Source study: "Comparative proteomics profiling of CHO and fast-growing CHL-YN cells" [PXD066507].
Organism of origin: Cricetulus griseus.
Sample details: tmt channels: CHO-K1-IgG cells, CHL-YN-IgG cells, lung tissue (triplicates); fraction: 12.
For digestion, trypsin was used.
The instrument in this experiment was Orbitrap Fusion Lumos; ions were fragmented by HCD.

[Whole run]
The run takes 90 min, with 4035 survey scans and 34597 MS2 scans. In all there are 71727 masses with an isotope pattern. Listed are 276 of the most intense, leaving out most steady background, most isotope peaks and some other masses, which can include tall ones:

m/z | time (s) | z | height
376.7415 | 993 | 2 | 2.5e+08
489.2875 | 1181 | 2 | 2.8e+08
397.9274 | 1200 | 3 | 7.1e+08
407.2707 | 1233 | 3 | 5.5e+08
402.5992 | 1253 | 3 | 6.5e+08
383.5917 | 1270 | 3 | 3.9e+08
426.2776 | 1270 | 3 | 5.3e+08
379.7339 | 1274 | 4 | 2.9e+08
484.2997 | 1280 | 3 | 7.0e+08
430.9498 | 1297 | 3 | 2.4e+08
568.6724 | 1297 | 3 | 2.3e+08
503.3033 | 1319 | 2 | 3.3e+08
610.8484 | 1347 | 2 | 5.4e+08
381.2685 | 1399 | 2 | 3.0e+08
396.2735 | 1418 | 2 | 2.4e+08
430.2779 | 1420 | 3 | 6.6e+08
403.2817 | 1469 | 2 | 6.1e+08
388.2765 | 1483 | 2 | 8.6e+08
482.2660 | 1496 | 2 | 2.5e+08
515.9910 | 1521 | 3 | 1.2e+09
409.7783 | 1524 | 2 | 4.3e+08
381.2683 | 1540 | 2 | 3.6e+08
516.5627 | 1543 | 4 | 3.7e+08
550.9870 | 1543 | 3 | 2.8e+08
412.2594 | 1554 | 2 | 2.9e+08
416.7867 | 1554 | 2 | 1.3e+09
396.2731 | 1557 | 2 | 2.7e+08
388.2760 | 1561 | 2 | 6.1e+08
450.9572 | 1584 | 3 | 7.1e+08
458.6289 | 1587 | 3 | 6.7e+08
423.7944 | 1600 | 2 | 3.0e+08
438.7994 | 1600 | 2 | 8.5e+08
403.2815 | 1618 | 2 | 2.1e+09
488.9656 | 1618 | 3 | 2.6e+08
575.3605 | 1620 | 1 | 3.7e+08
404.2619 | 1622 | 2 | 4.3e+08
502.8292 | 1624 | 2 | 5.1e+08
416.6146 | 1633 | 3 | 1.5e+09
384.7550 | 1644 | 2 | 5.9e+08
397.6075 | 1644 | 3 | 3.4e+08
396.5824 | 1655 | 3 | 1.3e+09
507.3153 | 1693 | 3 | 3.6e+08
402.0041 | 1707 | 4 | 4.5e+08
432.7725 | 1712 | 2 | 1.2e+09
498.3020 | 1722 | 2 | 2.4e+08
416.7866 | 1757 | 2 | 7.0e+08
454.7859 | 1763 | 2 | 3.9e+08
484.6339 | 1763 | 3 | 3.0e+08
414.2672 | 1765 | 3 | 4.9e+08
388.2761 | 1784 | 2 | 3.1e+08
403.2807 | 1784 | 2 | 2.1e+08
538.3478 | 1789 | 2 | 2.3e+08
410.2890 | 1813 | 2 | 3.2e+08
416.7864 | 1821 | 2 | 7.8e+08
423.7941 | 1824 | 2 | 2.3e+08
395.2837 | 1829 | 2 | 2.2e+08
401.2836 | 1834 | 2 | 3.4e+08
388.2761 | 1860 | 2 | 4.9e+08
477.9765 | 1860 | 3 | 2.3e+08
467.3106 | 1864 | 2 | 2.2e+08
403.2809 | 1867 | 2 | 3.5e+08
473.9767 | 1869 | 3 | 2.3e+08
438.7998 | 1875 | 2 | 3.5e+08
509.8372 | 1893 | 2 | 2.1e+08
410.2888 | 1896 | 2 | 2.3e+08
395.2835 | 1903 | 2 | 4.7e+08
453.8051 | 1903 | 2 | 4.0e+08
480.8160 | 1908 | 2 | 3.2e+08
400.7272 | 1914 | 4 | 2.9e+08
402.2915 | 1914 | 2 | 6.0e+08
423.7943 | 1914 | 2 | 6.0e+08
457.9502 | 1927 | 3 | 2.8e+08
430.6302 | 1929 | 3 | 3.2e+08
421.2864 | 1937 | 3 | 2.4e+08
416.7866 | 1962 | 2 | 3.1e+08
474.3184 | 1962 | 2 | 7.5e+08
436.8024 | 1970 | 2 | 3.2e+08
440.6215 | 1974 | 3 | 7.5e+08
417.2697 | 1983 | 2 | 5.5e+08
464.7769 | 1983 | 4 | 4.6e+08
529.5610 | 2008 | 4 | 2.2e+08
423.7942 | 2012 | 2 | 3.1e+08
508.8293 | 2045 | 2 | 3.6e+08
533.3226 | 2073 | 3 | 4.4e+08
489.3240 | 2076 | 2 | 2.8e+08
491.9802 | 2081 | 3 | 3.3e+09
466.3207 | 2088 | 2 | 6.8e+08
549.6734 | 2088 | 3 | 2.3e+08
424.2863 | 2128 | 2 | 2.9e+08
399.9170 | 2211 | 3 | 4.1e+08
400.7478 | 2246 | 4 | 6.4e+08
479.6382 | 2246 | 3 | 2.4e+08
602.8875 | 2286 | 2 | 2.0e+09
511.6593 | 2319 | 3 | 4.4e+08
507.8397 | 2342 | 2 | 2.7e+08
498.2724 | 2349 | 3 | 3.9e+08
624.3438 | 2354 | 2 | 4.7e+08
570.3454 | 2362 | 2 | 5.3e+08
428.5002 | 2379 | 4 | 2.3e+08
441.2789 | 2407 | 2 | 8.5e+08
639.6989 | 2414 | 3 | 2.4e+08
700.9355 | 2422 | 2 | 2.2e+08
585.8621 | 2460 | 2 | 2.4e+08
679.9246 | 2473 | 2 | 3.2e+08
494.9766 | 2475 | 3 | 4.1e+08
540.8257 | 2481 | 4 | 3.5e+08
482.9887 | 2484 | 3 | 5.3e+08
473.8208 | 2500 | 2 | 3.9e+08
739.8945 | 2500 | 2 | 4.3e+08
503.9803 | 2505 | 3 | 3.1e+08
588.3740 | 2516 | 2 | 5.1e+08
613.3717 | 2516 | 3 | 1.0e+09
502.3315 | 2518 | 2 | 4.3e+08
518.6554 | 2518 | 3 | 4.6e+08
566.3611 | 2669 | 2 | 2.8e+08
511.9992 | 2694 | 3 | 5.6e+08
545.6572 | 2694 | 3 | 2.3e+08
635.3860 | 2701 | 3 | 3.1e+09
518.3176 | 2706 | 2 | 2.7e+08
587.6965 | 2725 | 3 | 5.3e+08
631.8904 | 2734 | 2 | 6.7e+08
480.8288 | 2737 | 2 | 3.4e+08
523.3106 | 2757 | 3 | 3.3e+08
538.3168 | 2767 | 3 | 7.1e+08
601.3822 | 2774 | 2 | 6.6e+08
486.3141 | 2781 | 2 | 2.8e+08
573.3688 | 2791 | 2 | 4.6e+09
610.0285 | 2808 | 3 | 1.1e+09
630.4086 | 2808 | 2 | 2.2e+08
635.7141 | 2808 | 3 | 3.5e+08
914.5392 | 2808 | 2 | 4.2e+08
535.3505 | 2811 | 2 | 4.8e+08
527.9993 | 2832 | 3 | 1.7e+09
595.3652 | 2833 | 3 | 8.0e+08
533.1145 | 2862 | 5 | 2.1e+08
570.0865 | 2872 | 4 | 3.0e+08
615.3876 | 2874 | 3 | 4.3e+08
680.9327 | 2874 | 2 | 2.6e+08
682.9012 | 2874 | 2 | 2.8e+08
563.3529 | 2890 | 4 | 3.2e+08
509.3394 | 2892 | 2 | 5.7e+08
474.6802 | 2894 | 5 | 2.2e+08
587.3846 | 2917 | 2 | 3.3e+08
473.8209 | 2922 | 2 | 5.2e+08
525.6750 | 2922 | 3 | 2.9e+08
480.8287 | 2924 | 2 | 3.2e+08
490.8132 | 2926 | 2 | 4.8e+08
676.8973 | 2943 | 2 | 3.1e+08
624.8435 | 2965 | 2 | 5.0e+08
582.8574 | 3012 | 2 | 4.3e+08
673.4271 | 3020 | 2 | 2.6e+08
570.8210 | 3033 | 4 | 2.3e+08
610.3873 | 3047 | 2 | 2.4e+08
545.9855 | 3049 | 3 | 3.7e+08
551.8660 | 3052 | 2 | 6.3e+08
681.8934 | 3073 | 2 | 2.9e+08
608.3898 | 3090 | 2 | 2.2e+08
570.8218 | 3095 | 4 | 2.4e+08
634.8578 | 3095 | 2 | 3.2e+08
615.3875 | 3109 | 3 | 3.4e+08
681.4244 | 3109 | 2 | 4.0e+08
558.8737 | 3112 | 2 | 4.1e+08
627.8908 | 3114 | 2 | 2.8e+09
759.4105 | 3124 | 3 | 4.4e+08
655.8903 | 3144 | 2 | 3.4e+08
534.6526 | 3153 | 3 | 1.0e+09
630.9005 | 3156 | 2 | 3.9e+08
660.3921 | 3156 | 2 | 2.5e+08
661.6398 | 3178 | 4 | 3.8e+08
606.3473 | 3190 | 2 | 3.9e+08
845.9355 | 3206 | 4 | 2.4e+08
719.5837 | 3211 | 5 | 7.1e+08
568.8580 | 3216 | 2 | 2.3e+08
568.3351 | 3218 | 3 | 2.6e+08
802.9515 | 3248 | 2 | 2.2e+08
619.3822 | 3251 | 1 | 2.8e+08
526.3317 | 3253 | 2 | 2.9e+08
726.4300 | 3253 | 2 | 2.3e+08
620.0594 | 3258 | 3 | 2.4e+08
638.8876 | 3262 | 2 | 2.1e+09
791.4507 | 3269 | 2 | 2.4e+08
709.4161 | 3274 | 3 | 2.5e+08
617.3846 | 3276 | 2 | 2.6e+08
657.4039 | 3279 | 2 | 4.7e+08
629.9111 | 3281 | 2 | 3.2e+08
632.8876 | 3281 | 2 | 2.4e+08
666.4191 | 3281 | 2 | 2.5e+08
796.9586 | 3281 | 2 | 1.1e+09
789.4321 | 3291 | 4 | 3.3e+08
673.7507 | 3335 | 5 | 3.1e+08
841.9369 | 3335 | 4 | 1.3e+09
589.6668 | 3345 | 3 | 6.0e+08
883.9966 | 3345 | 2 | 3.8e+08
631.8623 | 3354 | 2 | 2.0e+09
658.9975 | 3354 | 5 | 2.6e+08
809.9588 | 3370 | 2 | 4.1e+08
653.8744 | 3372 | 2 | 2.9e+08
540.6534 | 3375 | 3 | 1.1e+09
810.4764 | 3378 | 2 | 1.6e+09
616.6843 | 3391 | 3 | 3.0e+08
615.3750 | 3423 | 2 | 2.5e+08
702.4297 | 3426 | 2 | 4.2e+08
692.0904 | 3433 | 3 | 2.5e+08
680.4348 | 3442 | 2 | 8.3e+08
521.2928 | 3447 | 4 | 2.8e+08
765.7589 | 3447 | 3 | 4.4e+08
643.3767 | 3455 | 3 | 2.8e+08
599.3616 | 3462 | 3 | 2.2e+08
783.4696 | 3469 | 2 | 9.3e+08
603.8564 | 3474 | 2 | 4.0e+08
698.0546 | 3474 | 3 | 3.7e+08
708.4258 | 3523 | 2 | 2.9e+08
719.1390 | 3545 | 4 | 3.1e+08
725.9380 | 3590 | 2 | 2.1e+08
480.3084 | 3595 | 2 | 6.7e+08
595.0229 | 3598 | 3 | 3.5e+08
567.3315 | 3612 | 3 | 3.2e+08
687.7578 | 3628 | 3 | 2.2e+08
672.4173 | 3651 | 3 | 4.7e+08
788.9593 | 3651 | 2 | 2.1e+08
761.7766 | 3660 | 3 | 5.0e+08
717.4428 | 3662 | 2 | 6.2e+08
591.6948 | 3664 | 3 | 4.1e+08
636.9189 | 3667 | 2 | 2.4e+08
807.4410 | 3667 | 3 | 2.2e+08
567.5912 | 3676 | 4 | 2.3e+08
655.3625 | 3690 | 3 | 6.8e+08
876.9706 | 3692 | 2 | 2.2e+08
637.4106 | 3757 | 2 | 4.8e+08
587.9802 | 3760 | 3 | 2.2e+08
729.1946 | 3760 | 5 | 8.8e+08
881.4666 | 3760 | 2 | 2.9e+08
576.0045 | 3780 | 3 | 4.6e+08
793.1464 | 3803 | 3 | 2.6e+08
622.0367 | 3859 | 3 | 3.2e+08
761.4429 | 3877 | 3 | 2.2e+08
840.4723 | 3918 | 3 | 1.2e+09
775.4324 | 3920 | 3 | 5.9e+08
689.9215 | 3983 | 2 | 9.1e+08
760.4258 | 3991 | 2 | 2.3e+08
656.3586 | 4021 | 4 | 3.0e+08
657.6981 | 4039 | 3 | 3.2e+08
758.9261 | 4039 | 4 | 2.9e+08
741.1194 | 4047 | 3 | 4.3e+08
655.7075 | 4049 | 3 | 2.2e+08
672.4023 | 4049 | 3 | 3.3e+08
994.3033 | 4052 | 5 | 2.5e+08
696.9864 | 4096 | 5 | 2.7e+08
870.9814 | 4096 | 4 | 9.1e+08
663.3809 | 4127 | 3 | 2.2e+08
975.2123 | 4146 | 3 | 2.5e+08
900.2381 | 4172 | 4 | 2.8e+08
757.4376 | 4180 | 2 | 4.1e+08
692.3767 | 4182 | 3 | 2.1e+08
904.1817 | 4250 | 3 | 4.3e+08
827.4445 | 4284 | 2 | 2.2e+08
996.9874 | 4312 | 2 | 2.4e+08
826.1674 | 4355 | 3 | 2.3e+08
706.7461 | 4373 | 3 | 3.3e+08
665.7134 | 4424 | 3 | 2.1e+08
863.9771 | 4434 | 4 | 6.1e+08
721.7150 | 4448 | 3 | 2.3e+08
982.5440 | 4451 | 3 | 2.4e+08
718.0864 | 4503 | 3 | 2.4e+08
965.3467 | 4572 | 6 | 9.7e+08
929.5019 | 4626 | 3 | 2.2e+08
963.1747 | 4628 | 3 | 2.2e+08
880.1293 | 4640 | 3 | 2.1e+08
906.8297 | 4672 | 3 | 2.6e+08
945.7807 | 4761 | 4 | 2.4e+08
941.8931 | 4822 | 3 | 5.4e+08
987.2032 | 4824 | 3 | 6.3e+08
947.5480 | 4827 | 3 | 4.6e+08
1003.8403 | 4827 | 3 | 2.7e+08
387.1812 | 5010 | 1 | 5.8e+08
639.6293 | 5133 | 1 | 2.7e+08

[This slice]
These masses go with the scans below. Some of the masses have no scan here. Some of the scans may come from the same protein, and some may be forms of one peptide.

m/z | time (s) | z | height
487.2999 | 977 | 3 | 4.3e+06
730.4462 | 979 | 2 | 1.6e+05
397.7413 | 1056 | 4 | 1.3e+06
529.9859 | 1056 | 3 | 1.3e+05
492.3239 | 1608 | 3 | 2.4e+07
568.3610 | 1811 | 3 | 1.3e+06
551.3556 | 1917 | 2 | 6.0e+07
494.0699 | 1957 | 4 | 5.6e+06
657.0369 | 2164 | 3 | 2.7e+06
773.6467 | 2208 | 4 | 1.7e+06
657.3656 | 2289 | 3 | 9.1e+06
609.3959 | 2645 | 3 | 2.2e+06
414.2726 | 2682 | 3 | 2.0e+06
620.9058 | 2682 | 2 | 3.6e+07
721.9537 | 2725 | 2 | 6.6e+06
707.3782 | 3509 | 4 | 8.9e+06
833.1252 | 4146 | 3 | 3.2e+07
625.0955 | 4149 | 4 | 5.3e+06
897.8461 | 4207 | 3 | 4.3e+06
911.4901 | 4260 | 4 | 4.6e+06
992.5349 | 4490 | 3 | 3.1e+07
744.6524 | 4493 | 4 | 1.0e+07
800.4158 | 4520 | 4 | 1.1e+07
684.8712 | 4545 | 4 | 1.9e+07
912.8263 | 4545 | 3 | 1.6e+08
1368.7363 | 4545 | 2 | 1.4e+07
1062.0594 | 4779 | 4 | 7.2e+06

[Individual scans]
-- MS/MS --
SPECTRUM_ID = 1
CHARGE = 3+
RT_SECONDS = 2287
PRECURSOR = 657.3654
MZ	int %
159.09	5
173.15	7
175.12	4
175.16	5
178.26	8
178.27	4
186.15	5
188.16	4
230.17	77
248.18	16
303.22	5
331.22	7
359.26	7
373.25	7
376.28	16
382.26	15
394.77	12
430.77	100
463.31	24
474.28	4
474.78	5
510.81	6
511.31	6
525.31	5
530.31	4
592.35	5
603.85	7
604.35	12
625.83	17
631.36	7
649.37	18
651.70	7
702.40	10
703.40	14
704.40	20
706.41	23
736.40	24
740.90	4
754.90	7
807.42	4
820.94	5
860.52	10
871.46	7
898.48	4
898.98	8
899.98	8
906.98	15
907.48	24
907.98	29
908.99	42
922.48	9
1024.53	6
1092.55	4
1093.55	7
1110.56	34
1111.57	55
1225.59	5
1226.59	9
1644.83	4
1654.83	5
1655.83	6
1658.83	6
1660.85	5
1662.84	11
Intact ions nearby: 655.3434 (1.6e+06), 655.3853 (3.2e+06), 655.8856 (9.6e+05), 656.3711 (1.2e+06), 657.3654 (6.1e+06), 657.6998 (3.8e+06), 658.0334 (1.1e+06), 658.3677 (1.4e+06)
Proposed peptide: (+229.16)-TGK(+229.16)N(+0.98)STWSGESK(+229.16) - 99%
From: Nucleolin (Ncl, A0A8C2QPD9)
Peak assignments:
  376.28 y1
  463.31 y2
  592.35 y3
  649.37 y4
  736.40 y5
  922.48 y6
  1110.56 y8
  1225.59 y9
  331.22 b1
  373.25 b3^2
  860.52 b4
  430.77 b4^2
  474.28 b5^2
  631.36 y4-H2O
  1092.55 y8-H2O
  303.22 a1
  651.70 precursor-NH3^3
  530.31 int. GK(+229.16)N(+0.98)
  159.09 imm W
  230.17 cleaved tag
  474.78 b5^2 M+1

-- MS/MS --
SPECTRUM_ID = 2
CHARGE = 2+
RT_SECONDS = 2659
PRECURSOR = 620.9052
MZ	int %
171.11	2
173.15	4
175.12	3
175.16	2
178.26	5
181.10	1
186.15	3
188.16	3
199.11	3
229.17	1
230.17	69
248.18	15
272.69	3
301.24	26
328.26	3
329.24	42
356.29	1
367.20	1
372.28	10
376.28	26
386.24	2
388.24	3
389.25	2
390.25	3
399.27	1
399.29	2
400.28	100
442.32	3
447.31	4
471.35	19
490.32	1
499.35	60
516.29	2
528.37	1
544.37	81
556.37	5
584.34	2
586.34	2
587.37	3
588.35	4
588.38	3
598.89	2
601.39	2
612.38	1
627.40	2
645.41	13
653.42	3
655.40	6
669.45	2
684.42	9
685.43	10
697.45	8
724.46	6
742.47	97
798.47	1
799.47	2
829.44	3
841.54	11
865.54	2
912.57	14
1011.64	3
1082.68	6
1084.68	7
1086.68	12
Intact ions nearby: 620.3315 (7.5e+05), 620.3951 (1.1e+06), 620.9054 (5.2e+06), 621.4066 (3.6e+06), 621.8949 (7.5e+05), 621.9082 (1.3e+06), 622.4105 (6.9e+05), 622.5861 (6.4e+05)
Proposed peptide: (+229.16)-VAVPTPAK(+229.16) - 99%
From: Nucleolin (Ncl, A0A8C2QPD9)
Peak assignments:
  376.28 y1
  447.31 y2
  544.37 y3
  645.41 y4
  742.47 y5
  841.54 y6
  912.57 y7
  329.24 b1
  400.28 b2
  499.35 b3
  697.45 b5
  865.54 b7
  627.40 y4-H2O
  724.46 y5-H2O
  301.24 a1
  372.28 a2
  471.35 a3
  669.45 a5
  171.11 int. AV
  181.10 int. PT-H2O
  199.11 int. PT
  367.20 int. PTPA
  230.17 cleaved tag

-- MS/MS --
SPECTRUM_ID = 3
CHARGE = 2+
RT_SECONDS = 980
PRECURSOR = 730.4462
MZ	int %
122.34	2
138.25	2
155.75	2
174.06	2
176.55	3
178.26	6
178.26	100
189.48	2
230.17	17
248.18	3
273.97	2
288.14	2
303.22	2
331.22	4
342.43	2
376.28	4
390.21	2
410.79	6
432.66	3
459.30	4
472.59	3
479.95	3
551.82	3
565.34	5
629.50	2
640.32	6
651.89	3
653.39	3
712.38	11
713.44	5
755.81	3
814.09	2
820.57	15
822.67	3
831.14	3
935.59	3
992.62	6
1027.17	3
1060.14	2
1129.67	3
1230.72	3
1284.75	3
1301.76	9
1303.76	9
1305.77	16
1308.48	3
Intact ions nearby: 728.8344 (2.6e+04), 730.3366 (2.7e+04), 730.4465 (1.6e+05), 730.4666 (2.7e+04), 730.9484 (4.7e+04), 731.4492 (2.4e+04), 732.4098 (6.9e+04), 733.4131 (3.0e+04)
Proposed peptide: (+229.16)-THGDSK(+229.16)K(+229.16) - 99%
From: Nucleolin (Ncl, A0A8C2QPD9)
Peak assignments:
  376.28 y1
  820.57 y3
  935.59 y4
  992.62 y5
  1129.67 y6
  565.34 y6^2
  331.22 b1
  640.32 b4
  303.22 a1
  230.17 cleaved tag

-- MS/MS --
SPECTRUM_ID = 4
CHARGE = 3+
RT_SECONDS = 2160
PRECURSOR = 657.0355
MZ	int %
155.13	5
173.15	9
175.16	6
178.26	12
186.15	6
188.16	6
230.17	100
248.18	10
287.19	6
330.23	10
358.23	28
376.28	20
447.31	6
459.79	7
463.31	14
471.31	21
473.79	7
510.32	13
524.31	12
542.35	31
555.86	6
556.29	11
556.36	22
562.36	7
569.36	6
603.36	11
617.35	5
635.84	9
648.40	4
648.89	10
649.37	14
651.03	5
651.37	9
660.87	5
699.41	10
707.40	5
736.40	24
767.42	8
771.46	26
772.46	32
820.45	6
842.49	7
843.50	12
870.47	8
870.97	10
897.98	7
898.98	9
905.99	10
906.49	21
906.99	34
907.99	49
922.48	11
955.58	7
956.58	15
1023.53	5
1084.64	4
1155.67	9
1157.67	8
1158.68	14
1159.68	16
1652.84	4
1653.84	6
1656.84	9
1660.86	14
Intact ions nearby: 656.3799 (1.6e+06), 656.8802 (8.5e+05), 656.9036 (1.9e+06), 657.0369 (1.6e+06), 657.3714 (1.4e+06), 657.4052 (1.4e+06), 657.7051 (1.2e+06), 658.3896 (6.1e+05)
Compared with scan 1, this peptide measures about 0.99 Da lighter. Shared peaks include scan 1's y1, y2, y4, y5 and y6. Shifted by that mass, divided by the ion's charge: scan 1's b5^2 to 473.79.
Proposed peptide: (+229.16)-TGK(+229.16)NSTWSGESK(+229.16) - 99%
From: Nucleolin (Ncl, A0A8C2QPD9)
Peak assignments:
  376.28 y1
  463.31 y2
  649.37 y4
  736.40 y5
  922.48 y6
  1023.53 y7
  473.79 b5^2
  524.31 b6^2
  617.35 b7^2
  660.87 b8^2
  651.03 precursor-H2O^3
  651.37 precursor-NH3^3
  230.17 cleaved tag

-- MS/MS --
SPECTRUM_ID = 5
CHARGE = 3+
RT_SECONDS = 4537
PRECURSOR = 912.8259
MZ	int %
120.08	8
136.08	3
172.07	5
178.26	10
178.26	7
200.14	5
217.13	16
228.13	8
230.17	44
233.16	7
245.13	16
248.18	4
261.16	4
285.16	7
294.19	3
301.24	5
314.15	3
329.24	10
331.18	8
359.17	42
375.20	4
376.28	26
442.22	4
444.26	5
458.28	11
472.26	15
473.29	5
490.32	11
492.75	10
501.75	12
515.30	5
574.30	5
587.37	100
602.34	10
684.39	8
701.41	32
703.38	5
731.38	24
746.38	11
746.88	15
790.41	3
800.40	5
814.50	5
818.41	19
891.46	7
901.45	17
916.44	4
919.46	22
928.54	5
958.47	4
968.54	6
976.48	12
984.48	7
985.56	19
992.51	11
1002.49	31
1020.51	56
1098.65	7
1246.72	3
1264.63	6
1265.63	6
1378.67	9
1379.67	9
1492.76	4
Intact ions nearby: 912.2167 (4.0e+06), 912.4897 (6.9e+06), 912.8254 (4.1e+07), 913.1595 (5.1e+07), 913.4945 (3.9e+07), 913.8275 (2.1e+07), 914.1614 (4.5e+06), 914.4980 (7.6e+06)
Proposed peptide: (+229.16)-VEGSESTTPFNLFIGNLNPNK(+229.16) - 99%
From: Nucleolin (Ncl, A0A8C2QPD9)
Peak assignments:
  376.28 y1
  490.32 y2
  587.37 y3
  294.19 y3^2
  701.41 y4
  814.50 y5
  928.54 y6
  985.56 y7
  1098.65 y8
  329.24 b1
  458.28 b2
  515.30 b3
  602.34 b4
  731.38 b5
  818.41 b6
  919.46 b7
  1020.51 b8
  1264.63 b10
  1378.67 b11
  473.29 y2-NH3
  684.39 y4-NH3
  968.54 y7-NH3
  800.40 b6-H2O
  901.45 b7-H2O
  1002.49 b8-H2O
  301.24 a1
  703.38 a5
  790.41 a6
  891.46 a7
  992.51 a8
  172.07 int. GN
  200.14 int. NL-CO
  217.13 int. PF-CO
  228.13 int. NL
  233.16 int. LF-CO
  245.13 int. PF
  261.16 int. LF
  285.16 int. IGN
  359.17 int. PFN
  375.20 int. FNL
  472.26 int. PFNL
  120.08 imm F
  230.17 cleaved tag
  1265.63 b10 M+1
  1379.67 b11 M+1

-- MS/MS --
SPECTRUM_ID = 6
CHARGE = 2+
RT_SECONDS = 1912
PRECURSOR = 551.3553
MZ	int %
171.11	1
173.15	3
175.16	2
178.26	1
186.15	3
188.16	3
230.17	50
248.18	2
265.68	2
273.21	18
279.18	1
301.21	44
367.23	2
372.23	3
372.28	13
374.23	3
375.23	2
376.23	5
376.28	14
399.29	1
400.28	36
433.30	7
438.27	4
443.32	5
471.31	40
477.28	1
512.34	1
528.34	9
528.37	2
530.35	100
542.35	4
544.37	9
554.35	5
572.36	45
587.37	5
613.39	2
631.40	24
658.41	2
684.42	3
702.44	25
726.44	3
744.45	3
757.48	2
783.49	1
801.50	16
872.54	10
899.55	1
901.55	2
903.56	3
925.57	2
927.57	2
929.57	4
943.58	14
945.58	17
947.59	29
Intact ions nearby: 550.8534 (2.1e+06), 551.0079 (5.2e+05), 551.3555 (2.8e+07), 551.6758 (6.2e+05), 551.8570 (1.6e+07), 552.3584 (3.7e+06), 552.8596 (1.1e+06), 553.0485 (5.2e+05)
Proposed peptide: (+229.16)-AVATPGK(+229.16) - 99%
From: Nucleolin (Ncl, A0A8C2QPD9)
Peak assignments:
  376.28 y1
  433.30 y2
  530.35 y3
  631.40 y4
  702.44 y5
  801.50 y6
  301.21 b1
  400.28 b2
  471.31 b3
  572.36 b4
  726.44 b6
  512.34 y3-H2O
  613.39 y4-H2O
  684.42 y5-H2O
  783.49 y6-H2O
  554.35 b4-H2O
  273.21 a1
  372.28 a2
  443.32 a3
  544.37 a4
  542.35 precursor-H2O^2
  171.11 int. VA
  230.17 cleaved tag

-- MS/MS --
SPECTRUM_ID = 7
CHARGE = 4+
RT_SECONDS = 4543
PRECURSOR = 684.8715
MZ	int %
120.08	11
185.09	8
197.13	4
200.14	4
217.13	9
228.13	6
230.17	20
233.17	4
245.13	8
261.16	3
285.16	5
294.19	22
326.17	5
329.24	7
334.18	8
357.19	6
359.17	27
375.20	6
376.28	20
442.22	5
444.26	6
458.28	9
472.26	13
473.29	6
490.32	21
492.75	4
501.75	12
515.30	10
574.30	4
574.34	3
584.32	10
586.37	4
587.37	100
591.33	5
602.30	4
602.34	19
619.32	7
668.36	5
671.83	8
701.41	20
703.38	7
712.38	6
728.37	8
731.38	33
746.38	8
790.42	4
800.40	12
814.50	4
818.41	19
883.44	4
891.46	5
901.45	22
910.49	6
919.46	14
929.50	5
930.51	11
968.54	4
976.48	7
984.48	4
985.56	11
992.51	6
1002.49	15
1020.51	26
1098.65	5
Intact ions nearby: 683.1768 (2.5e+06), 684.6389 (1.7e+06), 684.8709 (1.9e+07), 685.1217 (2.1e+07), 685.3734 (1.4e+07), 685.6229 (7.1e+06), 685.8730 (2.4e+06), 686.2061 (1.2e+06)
The same neutral mass as scan 5, at another charge and at about the same time. The peaks in common include scan 5's y1, y2, y3, y3^2, y4, y5, y7 and y8.
Proposed peptide: (+229.16)-VEGSESTTPFNLFIGNLNPNK(+229.16) - 99%
From: Nucleolin (Ncl, A0A8C2QPD9)
Peak assignments:
  376.28 y1
  490.32 y2
  587.37 y3
  294.19 y3^2
  701.41 y4
  814.50 y5
  985.56 y7
  1098.65 y8
  329.24 b1
  458.28 b2
  515.30 b3
  602.34 b4
  731.38 b5
  818.41 b6
  919.46 b7
  1020.51 b8
  473.29 y2-NH3
  968.54 y7-NH3
  584.32 b4-H2O
  800.40 b6-H2O
  901.45 b7-H2O
  1002.49 b8-H2O
  574.34 a4
  703.38 a5
  790.42 a6
  891.46 a7
  992.51 a8
  200.14 int. NL-CO
  217.13 int. PF-CO
  228.13 int. NL
  233.17 int. LF-CO
  245.13 int. PF
  261.16 int. LF
  285.16 int. IGN
  359.17 int. PFN
  375.20 int. FNL
  472.26 int. PFNL
  619.32 int. PFNLF
  120.08 imm F
  230.17 cleaved tag

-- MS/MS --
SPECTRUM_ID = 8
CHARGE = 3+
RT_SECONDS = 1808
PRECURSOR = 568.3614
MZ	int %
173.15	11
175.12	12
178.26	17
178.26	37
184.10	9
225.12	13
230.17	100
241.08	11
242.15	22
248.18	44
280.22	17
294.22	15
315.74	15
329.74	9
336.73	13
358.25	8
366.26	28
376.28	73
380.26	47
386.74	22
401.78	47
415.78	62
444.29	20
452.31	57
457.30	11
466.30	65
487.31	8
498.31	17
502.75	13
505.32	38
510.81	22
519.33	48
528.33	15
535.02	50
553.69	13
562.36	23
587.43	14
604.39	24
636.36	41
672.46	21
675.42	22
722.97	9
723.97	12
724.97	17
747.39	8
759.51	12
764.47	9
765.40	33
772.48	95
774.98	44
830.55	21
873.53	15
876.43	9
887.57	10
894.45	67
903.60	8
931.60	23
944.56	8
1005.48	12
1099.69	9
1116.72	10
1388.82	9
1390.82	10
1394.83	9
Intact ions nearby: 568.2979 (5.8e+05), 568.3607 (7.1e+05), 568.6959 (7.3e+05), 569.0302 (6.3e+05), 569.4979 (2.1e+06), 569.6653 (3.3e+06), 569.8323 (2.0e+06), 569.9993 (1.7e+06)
Proposed peptide: (+229.16)-K(+229.16)ATATPAK(+100.02)K(+229.16) - 90%
From: Nucleolin (Ncl, A0A8C2QPD9)
Peak assignments:
  376.28 y1
  604.39 y2
  675.42 y3
  772.48 y4
  386.74 y4^2
  873.53 y5
  944.56 y6
  587.43 b1
  294.22 b1^2
  329.74 b2^2
  759.51 b3
  380.26 b3^2
  830.55 b4
  415.78 b4^2
  931.60 b5
  466.30 b5^2
  1099.69 b7
  457.30 b5-H2O^2
  903.60 a5
  562.36 precursor-H2O^3
  230.17 cleaved tag

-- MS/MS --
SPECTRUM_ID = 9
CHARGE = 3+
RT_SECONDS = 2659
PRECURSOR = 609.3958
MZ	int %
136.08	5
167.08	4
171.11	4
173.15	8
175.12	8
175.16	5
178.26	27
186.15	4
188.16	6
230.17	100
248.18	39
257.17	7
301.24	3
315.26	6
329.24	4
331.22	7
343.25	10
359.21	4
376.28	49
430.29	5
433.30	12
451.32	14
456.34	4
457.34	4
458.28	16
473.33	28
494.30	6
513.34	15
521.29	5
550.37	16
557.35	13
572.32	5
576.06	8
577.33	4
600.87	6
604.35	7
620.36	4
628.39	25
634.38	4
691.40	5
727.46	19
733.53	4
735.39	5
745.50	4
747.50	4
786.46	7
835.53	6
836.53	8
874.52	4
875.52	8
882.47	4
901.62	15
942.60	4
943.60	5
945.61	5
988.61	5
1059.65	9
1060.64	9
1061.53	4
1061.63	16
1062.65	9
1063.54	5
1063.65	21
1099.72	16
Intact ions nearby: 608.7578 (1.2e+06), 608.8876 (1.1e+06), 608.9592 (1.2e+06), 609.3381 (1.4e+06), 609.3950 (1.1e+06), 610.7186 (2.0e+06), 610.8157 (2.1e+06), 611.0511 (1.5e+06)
Proposed peptide: (+229.16)-K(+100.02)VAVPTPAK(+229.16)K(+229.16) - 90%
From: Nucleolin (Ncl, A0A8C2QPD9)
Peak assignments:
  376.28 y1
  733.53 y2
  901.62 y4
  451.32 y4^2
  1099.72 y6
  550.37 y6^2
  458.28 b1
  557.35 b2
  628.39 b3
  727.46 b4
  430.29 a1
  230.17 cleaved tag

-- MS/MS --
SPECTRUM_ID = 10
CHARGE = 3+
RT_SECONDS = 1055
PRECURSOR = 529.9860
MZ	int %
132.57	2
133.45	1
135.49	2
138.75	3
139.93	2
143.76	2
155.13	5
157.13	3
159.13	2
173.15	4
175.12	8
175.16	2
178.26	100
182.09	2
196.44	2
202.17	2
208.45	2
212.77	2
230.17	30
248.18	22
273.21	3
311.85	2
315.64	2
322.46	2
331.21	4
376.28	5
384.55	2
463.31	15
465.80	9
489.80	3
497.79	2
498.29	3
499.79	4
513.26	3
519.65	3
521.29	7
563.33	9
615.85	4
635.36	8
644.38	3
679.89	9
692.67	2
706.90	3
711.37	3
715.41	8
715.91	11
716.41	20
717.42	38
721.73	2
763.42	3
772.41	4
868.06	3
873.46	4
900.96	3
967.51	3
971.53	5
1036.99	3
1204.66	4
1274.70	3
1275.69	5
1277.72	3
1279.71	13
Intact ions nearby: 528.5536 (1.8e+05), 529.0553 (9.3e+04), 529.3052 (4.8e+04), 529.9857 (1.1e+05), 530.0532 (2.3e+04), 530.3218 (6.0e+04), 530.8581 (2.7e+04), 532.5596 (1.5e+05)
Proposed peptide: (+229.16)-AGK(+229.16)THGDSK(+229.16) - 90%
From: Nucleolin (Ncl, A0A8C2QPD9)
Peak assignments:
  376.28 y1
  463.31 y2
  635.36 y4
  772.41 y5
  873.46 y6
  644.38 y8^2
  563.33 b7^2
  273.21 a1
  230.17 cleaved tag

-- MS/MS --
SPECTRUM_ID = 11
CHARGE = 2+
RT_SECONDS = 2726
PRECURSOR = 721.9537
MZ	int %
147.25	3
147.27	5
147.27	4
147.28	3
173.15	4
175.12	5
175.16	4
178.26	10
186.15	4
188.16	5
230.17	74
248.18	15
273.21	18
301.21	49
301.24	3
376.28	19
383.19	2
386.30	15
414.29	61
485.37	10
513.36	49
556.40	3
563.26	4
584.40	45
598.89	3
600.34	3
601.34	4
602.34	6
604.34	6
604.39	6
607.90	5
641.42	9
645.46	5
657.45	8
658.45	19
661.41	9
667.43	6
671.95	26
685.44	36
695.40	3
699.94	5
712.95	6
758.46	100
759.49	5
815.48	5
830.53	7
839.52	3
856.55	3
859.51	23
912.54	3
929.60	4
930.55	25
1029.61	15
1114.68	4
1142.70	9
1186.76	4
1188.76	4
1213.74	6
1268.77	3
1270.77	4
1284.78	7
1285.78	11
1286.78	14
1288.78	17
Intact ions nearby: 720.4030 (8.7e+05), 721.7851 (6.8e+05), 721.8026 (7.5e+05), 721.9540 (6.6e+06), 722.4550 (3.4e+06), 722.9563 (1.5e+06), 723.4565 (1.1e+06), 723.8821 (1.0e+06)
Proposed peptide: (+229.16)-ALVATPGK(+100.02)K(+229.16) - 90%
From: Nucleolin (Ncl, A0A8C2QPD9)
Peak assignments:
  376.28 y1
  604.39 y2
  661.41 y3
  758.46 y4
  859.51 y5
  930.55 y6
  1029.61 y7
  1142.70 y8
  301.21 b1
  414.29 b2
  513.36 b3
  584.40 b4
  685.44 b5
  839.52 b7
  912.54 y6-H2O
  667.43 b5-H2O
  273.21 a1
  386.30 a2
  485.37 a3
  556.40 a4
  657.45 a5
  712.95 precursor-H2O^2
  383.19 int. PGK(+100.02)
  230.17 cleaved tag

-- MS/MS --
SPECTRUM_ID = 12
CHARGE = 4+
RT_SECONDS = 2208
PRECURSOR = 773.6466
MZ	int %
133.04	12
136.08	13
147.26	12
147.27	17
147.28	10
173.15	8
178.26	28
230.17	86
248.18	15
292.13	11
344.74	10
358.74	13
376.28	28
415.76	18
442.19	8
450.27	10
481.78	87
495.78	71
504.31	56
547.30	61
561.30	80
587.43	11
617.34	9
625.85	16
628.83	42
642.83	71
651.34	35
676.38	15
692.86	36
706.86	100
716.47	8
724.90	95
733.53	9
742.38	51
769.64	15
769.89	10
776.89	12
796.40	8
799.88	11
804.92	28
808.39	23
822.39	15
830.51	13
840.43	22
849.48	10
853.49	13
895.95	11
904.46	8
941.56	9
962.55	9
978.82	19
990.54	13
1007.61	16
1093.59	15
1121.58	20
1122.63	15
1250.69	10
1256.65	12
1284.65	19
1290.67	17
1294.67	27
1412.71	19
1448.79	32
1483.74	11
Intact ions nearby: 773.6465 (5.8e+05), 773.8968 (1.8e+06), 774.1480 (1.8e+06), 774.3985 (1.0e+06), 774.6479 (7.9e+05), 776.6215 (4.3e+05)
Proposed peptide: (+229.16)-K(+229.16)ENC(+57.02)MYQAC(+57.02)PTQDC(+57.02)NK(+229.16)K(+229.16) - 99%
From: Replication protein A subunit (Rpa1, A0A8C2LNG9)
Peak assignments:
  376.28 y1
  733.53 y2
  1007.61 y4
  504.31 y4^2
  1122.63 y5
  1250.69 y6
  625.85 y6^2
  676.38 y7^2
  1448.79 y8
  724.90 y8^2
  804.92 y9^2
  840.43 y10^2
  904.46 y11^2
  587.43 b1
  716.47 b2
  358.74 b2^2
  830.51 b3
  415.76 b3^2
  990.54 b4
  495.78 b4^2
  1121.58 b5
  561.30 b5^2
  1284.65 b6
  642.83 b6^2
  1412.71 b7
  706.86 b7^2
  1483.74 b8
  742.38 b8^2
  822.39 b9^2
  617.34 y6-NH3^2
  796.40 y9-NH3^2
  895.95 y11-NH3^2
  962.55 a4
  1093.59 a5
  1256.65 a6
  292.13 int. YQ
  442.19 int. PTQD
  133.04 imm C(cam)
  136.08 imm Y
  230.17 cleaved tag

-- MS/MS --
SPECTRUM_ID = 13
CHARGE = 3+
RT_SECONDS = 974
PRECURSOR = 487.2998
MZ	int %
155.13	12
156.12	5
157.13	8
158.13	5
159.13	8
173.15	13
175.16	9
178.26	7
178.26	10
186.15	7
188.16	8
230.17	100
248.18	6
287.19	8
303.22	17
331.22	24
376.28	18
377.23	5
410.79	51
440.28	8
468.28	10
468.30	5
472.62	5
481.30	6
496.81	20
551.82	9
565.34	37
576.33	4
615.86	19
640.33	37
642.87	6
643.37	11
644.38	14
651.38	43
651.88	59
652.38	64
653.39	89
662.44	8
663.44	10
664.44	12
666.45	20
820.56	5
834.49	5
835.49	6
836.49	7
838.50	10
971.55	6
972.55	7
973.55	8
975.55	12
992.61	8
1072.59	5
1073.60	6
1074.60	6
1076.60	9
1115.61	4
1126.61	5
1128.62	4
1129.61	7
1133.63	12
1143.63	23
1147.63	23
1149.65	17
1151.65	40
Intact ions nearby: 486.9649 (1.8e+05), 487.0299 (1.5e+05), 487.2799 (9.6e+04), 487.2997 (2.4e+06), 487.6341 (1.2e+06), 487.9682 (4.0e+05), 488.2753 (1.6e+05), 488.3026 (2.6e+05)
The same neutral mass as scan 3, at another charge and at about the same time. Recurring here: that scan's b1, b4, y1, y3, y5 and y6^2.
Proposed peptide: (+229.16)-THGDSK(+229.16)K(+229.16) - 99%
From: Nucleolin (Ncl, A0A8C2QPD9)
Peak assignments:
  376.28 y1
  820.56 y3
  410.79 y3^2
  468.30 y4^2
  992.61 y5
  496.81 y5^2
  565.34 y6^2
  377.23 y6^3
  331.22 b1
  468.28 b2
  640.33 b4
  303.22 a1
  440.28 a2
  481.30 precursor-H2O^3
  230.17 cleaved tag

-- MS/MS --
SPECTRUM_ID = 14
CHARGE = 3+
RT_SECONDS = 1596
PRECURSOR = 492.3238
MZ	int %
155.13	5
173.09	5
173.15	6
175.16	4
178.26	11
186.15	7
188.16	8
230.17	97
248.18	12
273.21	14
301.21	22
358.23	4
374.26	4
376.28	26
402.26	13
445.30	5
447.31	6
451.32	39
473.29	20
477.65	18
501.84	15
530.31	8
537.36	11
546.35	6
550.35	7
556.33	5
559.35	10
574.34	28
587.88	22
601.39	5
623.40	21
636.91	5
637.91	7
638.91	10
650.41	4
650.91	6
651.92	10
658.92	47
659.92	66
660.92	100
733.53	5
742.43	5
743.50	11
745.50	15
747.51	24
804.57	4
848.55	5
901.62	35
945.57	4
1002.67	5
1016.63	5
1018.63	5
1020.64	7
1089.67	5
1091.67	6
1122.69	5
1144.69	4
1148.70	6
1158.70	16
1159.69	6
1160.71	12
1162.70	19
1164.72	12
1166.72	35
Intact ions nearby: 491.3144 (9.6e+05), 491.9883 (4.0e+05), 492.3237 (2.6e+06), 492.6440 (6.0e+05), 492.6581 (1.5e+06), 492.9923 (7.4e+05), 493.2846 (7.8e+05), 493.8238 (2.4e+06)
Proposed peptide: (+229.16)-ATATPAK(+229.16)K(+229.16) - 99%
From: Nucleolin (Ncl, A0A8C2QPD9)
Peak assignments:
  376.28 y1
  733.53 y2
  804.57 y3
  901.62 y4
  451.32 y4^2
  1002.67 y5
  501.84 y5^2
  537.36 y6^2
  587.88 y7^2
  301.21 b1
  402.26 b2
  473.29 b3
  574.34 b4
  742.43 b6
  550.35 b7^2
  556.33 b4-H2O
  273.21 a1
  374.26 a2
  445.30 a3
  546.35 a4
  230.17 cleaved tag

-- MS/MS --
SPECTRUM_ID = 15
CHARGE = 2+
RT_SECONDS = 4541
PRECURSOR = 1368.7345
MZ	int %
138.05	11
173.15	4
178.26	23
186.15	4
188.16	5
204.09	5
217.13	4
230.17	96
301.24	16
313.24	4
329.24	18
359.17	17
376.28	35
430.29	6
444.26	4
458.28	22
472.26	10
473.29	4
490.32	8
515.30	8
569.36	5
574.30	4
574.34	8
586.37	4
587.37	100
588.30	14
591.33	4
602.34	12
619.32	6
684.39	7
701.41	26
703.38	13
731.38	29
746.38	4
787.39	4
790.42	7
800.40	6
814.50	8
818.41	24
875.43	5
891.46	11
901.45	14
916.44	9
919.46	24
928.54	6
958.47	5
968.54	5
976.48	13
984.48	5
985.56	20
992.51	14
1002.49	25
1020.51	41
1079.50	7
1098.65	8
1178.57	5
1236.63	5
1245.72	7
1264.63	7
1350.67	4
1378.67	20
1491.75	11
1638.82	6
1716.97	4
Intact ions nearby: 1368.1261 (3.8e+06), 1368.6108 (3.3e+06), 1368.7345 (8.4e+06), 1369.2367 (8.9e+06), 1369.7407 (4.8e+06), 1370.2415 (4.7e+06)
Same neutral mass as scan 5, at another charge and at about the same time. Shared peaks include scan 5's y1, y2, y3, y4, y5, y6, y7 and y8.
Proposed peptide: (+229.16)-VEGSESTTPFNLFIGNLNPNK(+229.16) - 99%
From: Nucleolin (Ncl, A0A8C2QPD9)
Peak assignments:
  376.28 y1
  490.32 y2
  587.37 y3
  701.41 y4
  814.50 y5
  928.54 y6
  985.56 y7
  1098.65 y8
  1245.72 y9
  1716.97 y13
  329.24 b1
  458.28 b2
  515.30 b3
  602.34 b4
  731.38 b5
  818.41 b6
  919.46 b7
  1020.51 b8
  1264.63 b10
  1378.67 b11
  1491.75 b12
  1638.82 b13
  473.29 y2-NH3
  569.36 y3-H2O
  684.39 y4-NH3
  968.54 y7-NH3
  800.40 b6-H2O
  901.45 b7-H2O
  1002.49 b8-H2O
  301.24 a1
  430.29 a2
  574.34 a4
  703.38 a5
  790.42 a6
  891.46 a7
  992.51 a8
  1236.63 a10
  1350.67 a11
  359.17 int. PFN
  472.26 int. PFNL
  619.32 int. PFNLF
  230.17 cleaved tag

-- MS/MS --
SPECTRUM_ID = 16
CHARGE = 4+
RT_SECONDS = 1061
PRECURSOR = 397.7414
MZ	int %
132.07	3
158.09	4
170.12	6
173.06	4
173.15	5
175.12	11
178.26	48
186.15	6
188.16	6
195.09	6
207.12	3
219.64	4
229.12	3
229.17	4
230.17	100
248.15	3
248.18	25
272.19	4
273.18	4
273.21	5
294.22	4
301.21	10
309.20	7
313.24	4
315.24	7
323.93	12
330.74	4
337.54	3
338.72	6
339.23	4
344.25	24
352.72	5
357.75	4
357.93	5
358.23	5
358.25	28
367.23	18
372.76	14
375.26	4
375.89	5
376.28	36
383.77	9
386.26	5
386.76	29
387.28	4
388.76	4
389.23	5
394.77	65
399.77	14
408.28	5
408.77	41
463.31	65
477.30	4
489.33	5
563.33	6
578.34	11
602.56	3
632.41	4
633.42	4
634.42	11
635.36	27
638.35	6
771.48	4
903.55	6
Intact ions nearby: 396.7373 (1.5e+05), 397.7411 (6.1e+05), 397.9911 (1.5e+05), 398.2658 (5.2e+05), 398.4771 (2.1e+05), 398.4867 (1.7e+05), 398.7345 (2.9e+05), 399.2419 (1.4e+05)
Same neutral mass as scan 10, at another charge and at about the same time. Shared peaks include that scan's b7^2, y1, y2 and y4.
Proposed peptide: (+229.16)-AGK(+229.16)THGDSK(+229.16) - 99%
From: Nucleolin (Ncl, A0A8C2QPD9)
Peak assignments:
  376.28 y1
  463.31 y2
  578.34 y3
  635.36 y4
  301.21 b1
  358.23 b2
  358.25 b3^2
  408.77 b4^2
  477.30 b5^2
  337.54 b6^3
  563.33 b7^2
  375.89 b7^3
  399.77 b4-H2O^2
  273.21 a1
  230.17 cleaved tag

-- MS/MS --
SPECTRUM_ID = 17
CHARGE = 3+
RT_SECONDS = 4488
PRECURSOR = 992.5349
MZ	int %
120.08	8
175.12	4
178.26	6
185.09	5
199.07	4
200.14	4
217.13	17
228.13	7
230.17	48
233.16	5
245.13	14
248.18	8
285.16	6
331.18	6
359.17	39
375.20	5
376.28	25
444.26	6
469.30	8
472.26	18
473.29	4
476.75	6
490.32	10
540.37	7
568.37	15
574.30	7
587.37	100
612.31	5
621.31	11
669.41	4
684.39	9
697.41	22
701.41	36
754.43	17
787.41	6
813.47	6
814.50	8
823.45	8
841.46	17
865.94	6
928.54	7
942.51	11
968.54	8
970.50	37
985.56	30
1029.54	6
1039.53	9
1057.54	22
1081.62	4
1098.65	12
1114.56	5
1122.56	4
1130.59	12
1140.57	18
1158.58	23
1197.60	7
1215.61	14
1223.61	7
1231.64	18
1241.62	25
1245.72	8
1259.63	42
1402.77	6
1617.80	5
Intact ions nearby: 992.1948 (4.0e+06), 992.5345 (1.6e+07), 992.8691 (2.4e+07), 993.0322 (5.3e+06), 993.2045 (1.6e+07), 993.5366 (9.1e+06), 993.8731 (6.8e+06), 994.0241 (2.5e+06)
Proposed peptide: (+229.16)-SENLGQGDK(+229.16)ADYFSTVATVVFLR - 60%
From: Replication protein A subunit (Rpa1, A0A8C2LNG9), if the peptide is right
Peak assignments:
  175.12 y1
  1402.77 y12
  787.41 b11^2
  120.08 imm F
  230.17 cleaved tag

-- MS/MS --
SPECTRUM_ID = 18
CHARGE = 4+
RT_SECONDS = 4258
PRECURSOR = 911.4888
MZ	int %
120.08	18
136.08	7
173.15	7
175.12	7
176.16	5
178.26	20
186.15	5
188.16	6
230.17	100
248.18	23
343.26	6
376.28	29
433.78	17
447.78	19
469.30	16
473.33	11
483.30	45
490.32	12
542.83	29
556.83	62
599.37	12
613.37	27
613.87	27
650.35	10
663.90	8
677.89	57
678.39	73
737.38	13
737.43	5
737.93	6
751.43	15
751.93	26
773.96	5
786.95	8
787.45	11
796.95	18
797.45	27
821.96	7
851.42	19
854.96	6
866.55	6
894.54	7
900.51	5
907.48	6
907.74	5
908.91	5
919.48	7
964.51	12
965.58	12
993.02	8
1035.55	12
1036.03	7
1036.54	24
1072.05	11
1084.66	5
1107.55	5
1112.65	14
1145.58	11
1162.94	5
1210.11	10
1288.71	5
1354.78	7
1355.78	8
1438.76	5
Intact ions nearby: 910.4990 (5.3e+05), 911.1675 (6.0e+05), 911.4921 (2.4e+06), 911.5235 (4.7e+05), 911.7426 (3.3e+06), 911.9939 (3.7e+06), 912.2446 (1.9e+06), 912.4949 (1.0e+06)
Proposed peptide: (+229.16)-SK(+229.16)GYAFIEFASFEDAK(+229.16)EALNSC(+57.02)NK(+229.16) - 99%
From: Nucleolin (Ncl, A0A8C2QPD9)
Peak assignments:
  376.28 y1
  490.32 y2
  650.35 y3
  737.38 y4
  851.42 y5
  964.51 y6
  1035.55 y7
  796.95 y10^2
  1036.03 y14^2
  894.54 b4
  447.78 b4^2
  965.58 b5
  483.30 b5^2
  1112.65 b6
  556.83 b6^2
  613.37 b7^2
  1354.78 b8
  677.89 b8^2
  751.43 b9^2
  786.95 b10^2
  866.55 a4
  1084.66 a6
  120.08 imm F
  136.08 imm Y
  230.17 cleaved tag
  613.87 b7^2 M+1
  678.39 b8^2 M+1
  751.93 b9^2 M+1
  787.45 b10^2 M+1
  797.45 y10^2 M+1
  1355.78 b8 M+1

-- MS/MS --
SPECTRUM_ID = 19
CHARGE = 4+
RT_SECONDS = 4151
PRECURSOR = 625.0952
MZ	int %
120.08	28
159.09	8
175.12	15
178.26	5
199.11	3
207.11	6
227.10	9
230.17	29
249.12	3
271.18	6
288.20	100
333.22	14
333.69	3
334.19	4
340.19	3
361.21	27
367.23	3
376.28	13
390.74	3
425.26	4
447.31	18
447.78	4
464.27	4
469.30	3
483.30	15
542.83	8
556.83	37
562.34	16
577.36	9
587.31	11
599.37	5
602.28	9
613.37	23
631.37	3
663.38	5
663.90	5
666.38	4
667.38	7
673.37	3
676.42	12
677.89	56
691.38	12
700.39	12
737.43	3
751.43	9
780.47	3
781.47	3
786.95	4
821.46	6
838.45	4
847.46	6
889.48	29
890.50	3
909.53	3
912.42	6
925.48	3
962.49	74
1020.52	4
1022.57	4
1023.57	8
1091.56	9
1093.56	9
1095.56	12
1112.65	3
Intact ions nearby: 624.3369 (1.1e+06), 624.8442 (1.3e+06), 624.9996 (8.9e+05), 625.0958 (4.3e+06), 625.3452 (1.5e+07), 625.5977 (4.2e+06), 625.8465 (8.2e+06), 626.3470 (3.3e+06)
Against scan 18, this peptide measures about 1145.57 Da lighter. The peaks in common include scan 18's b5^2, b6, b6^2, b7^2, b8^2, b9^2, b10^2 and y1.
Proposed peptide: (+229.16)-SK(+229.16)GYAFIEFASFEDAK(+229.16) - 99%
From: Nucleolin (Ncl, A0A8C2QPD9)
Peak assignments:
  376.28 y1
  447.31 y2
  562.34 y3
  691.38 y4
  838.45 y5
  925.48 y6
  447.78 b4^2
  483.30 b5^2
  1112.65 b6
  556.83 b6^2
  613.37 b7^2
  677.89 b8^2
  751.43 b9^2
  786.95 b10^2
  673.37 y4-H2O
  821.46 b11-H2O^2
  120.08 imm F
  230.17 cleaved tag
Likely also present: (+229.16)-MPELFDIR, charge 2, m/z 625.34; its peaks: y1 175.12, y2 288.20, b3 587.31, y5 663.38, b4 700.39, b5 847.46, y7 889.48, b6 962.49

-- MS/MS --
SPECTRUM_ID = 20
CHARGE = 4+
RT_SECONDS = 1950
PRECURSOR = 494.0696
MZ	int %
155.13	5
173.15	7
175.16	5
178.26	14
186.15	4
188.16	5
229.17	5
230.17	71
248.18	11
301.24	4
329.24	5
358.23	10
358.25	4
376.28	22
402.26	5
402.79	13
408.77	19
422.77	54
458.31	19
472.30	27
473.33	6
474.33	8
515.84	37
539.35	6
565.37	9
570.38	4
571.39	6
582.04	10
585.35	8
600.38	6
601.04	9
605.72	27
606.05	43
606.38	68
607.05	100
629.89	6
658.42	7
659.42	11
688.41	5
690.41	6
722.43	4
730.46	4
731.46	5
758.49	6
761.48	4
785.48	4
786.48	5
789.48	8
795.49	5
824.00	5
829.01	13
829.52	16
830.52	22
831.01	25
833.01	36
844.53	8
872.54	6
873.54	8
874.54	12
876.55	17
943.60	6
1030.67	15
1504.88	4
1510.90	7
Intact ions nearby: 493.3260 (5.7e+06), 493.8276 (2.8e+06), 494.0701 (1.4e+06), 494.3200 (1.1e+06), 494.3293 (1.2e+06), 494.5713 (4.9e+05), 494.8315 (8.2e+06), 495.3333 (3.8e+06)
Proposed peptide: (+229.16)-QK(+229.16)EVPEAK(+229.16)K(+229.16) - 99%
From: Nucleolin (Ncl, A0A8C2QPD9)
Peak assignments:
  376.28 y1
  402.79 y3^2
  1030.67 y5
  515.84 y5^2
  565.37 y6^2
  629.89 y7^2
  539.35 y8^3
  358.23 b1
  358.25 b2^2
  844.53 b3
  422.77 b3^2
  943.60 b4
  472.30 b4^2
  585.35 b6^2
  458.31 y4-H2O^2
  230.17 cleaved tag

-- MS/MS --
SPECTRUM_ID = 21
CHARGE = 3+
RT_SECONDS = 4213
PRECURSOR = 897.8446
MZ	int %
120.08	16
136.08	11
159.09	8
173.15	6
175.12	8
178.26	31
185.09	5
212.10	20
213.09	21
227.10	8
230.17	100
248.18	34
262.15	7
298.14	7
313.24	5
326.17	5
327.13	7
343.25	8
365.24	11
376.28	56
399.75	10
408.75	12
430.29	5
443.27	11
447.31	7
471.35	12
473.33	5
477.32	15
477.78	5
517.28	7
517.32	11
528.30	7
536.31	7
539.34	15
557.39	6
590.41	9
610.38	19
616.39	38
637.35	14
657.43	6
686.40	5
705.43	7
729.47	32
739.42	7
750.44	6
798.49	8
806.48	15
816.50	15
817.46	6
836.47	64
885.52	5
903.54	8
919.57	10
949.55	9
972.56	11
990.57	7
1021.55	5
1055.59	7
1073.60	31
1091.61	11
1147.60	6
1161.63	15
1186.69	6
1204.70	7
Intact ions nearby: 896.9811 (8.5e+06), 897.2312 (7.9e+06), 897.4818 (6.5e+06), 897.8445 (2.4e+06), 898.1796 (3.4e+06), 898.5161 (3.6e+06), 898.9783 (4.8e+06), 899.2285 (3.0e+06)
Proposed peptide: (+229.16)-SLSVLSSSTIIVNPDIPEAYK(+229.16) - 99%
From: Replication protein A subunit (Rpa1, A0A8C2LNG9)
Peak assignments:
  376.28 y1
  539.34 y2
  610.38 y3
  739.42 y4
  836.47 y5
  949.55 y6
  1161.63 y8
  430.29 b2
  517.32 b3
  616.39 b4
  729.47 b5
  816.50 b6
  903.54 b7
  990.57 b8
  1091.61 b9
  1204.70 b10
  798.49 b6-H2O
  885.52 b7-H2O
  972.56 b8-H2O
  1073.60 b9-H2O
  1186.69 b10-H2O
  185.09 int. PD-CO
  212.10 int. NP
  213.09 int. PD
  227.10 int. PE
  298.14 int. PEA
  326.17 int. PDI
  327.13 int. NPD
  136.08 imm Y
  230.17 cleaved tag

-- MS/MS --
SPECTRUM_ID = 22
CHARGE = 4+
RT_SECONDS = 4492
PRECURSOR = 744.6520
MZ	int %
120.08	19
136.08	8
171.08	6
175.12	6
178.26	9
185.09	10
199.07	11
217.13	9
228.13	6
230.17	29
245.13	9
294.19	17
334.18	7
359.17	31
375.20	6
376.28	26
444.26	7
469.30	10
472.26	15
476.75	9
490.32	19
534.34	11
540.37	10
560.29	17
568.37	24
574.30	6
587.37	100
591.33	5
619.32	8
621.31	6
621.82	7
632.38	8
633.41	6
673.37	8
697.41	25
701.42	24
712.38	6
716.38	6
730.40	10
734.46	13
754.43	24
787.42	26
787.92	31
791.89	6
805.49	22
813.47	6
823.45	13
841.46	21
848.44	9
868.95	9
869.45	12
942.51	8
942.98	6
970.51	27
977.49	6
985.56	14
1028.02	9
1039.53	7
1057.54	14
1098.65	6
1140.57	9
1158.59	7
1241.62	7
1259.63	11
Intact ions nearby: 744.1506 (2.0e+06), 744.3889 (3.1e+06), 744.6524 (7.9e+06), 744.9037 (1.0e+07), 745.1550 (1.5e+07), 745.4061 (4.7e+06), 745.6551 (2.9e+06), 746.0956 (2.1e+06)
Proposed peptide: (+229.16)-SENLGQGDK(+229.16)ADYFSTVATVVFLR - 90%
From: Replication protein A subunit (Rpa1, A0A8C2LNG9)
Peak assignments:
  175.12 y1
  534.34 y4
  633.41 y5
  734.46 y6
  805.49 y7
  560.29 b3
  673.37 b4
  730.40 b5
  787.42 b11^2
  868.95 b12^2
  712.38 b5-H2O
  1028.02 b15-NH3^2
  120.08 imm F
  136.08 imm Y
  230.17 cleaved tag
  787.92 b11^2 M+1
  869.45 b12^2 M+1

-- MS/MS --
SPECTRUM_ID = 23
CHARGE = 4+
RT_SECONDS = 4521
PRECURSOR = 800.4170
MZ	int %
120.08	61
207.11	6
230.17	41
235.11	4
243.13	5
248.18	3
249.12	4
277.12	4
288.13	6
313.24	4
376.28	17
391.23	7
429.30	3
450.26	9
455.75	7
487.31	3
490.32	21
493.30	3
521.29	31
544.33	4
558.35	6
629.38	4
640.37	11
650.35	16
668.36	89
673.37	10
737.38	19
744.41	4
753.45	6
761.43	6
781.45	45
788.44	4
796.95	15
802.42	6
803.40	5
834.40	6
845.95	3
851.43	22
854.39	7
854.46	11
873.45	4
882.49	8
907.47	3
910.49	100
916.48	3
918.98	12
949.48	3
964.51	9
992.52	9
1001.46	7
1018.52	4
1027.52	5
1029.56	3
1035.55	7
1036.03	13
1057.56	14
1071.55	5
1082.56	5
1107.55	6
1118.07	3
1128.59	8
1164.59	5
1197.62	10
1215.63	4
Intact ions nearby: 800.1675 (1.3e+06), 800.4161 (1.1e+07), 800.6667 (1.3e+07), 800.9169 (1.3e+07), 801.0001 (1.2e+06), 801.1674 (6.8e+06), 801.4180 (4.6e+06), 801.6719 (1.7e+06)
Compared with scan 18, this peptide measures about 444.29 Da lighter. Shared peaks include that scan's y2, y3, y4, y5, y6, y7, y10^2 and y14^2. Moved by the same mass: that scan's b4 to 450.26 (b2 here), b5 to 521.29 (b3 here), b6 to 668.36 (b4 here), b8 to 910.49 (b6 here).
Proposed peptide: (+229.16)-GYAFIEFASFEDAK(+229.16)EALNSC(+57.02)NK(+229.16) - 99%
From: Nucleolin (Ncl, A0A8C2QPD9)
Peak assignments:
  376.28 y1
  490.32 y2
  650.35 y3
  737.38 y4
  851.43 y5
  964.51 y6
  1035.55 y7
  1164.59 y8
  761.43 y9^2
  796.95 y10^2
  854.46 y11^2
  918.98 y12^2
  992.52 y13^2
  1036.03 y14^2
  1071.55 y15^2
  450.26 b2
  521.29 b3
  668.36 b4
  781.45 b5
  910.49 b6
  1057.56 b7
  1128.59 b8
  1215.63 b9
  1082.56 b15^2
  1118.07 b16^2
  834.40 y5-NH3
  1018.52 y7-NH3
  788.44 y10-NH3^2
  845.95 y11-NH3^2
  1027.52 y14-NH3^2
  1197.62 b9-H2O
  493.30 a3
  640.37 a4
  753.45 a5
  882.49 a6
  1029.56 a7
  207.11 int. YA-CO
  235.11 int. YA
  243.13 int. IE
  249.12 int. EF-CO
  277.12 int. EF
  429.30 int. AK(+229.16)
  487.31 int. K(+229.16)E
  544.33 int. DAK(+229.16)
  558.35 int. AK(+229.16)E
  629.38 int. AK(+229.16)EA
  673.37 int. EDAK(+229.16)
  120.08 imm F
  230.17 cleaved tag

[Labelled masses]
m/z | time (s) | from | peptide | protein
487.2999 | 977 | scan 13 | (+229.16)-THGDSK(+229.16)K(+229.16) | Ncl
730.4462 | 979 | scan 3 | (+229.16)-THGDSK(+229.16)K(+229.16) | Ncl
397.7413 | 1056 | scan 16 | (+229.16)-AGK(+229.16)THGDSK(+229.16) | Ncl
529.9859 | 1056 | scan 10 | (+229.16)-AGK(+229.16)THGDSK(+229.16) | Ncl
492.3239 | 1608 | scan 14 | (+229.16)-ATATPAK(+229.16)K(+229.16) | Ncl
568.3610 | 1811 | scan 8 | (+229.16)-K(+229.16)ATATPAK(+100.02)K(+229.16) | Ncl
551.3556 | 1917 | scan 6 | (+229.16)-AVATPGK(+229.16) | Ncl
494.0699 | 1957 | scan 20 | (+229.16)-QK(+229.16)EVPEAK(+229.16)K(+229.16) | Ncl
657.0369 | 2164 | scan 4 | (+229.16)-TGK(+229.16)NSTWSGESK(+229.16) | Ncl
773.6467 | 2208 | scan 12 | (+229.16)-K(+229.16)ENC(+57.02)MYQAC(+57.02)PTQDC(+57.02)NK(+229.16)K(+229.16) | Rpa1
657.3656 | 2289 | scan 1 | (+229.16)-TGK(+229.16)N(+0.98)STWSGESK(+229.16) | Ncl
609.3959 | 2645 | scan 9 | (+229.16)-K(+100.02)VAVPTPAK(+229.16)K(+229.16) | Ncl
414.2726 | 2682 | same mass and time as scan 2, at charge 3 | (+229.16)-VAVPTPAK(+229.16) | Ncl
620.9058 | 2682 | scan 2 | (+229.16)-VAVPTPAK(+229.16) | Ncl
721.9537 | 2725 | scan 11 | (+229.16)-ALVATPGK(+100.02)K(+229.16) | Ncl
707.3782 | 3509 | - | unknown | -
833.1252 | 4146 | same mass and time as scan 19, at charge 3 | (+229.16)-SK(+229.16)GYAFIEFASFEDAK(+229.16) | Ncl
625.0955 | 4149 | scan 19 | (+229.16)-SK(+229.16)GYAFIEFASFEDAK(+229.16) | Ncl
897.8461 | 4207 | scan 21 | (+229.16)-SLSVLSSSTIIVNPDIPEAYK(+229.16) | Rpa1
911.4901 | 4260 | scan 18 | (+229.16)-SK(+229.16)GYAFIEFASFEDAK(+229.16)EALNSC(+57.02)NK(+229.16) | Ncl
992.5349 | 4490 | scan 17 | (+229.16)-SENLGQGDK(+229.16)ADYFSTVATVVFLR (uncertain) | Rpa1, if the peptide is right
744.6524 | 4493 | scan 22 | (+229.16)-SENLGQGDK(+229.16)ADYFSTVATVVFLR | Rpa1
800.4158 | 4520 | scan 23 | (+229.16)-GYAFIEFASFEDAK(+229.16)EALNSC(+57.02)NK(+229.16) | Ncl
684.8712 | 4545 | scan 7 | (+229.16)-VEGSESTTPFNLFIGNLNPNK(+229.16) | Ncl
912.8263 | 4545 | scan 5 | (+229.16)-VEGSESTTPFNLFIGNLNPNK(+229.16) | Ncl
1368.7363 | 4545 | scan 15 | (+229.16)-VEGSESTTPFNLFIGNLNPNK(+229.16) | Ncl
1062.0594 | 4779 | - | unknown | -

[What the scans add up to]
- Scans 1, 2, 3, 4, 5, 6, 7, 8, 9, 10, 11, 13, 14, 15, 16, 18, 19, 20 and 23: 14 peptides of Nucleolin (Ncl, A0A8C2QPD9). These scans cover residues 7-16, 55-63, 71-80, 103-109, 117-125, 289-297, 300-320, 476-487 and 523-546 of its 715 residues.
- Scans 12, 21 and 22: 3 peptides of Replication protein A subunit (Rpa1, A0A8C2LNG9). These scans cover residues 395-415 and 455-494 of its 619 residues. Scan 17 may belong here too.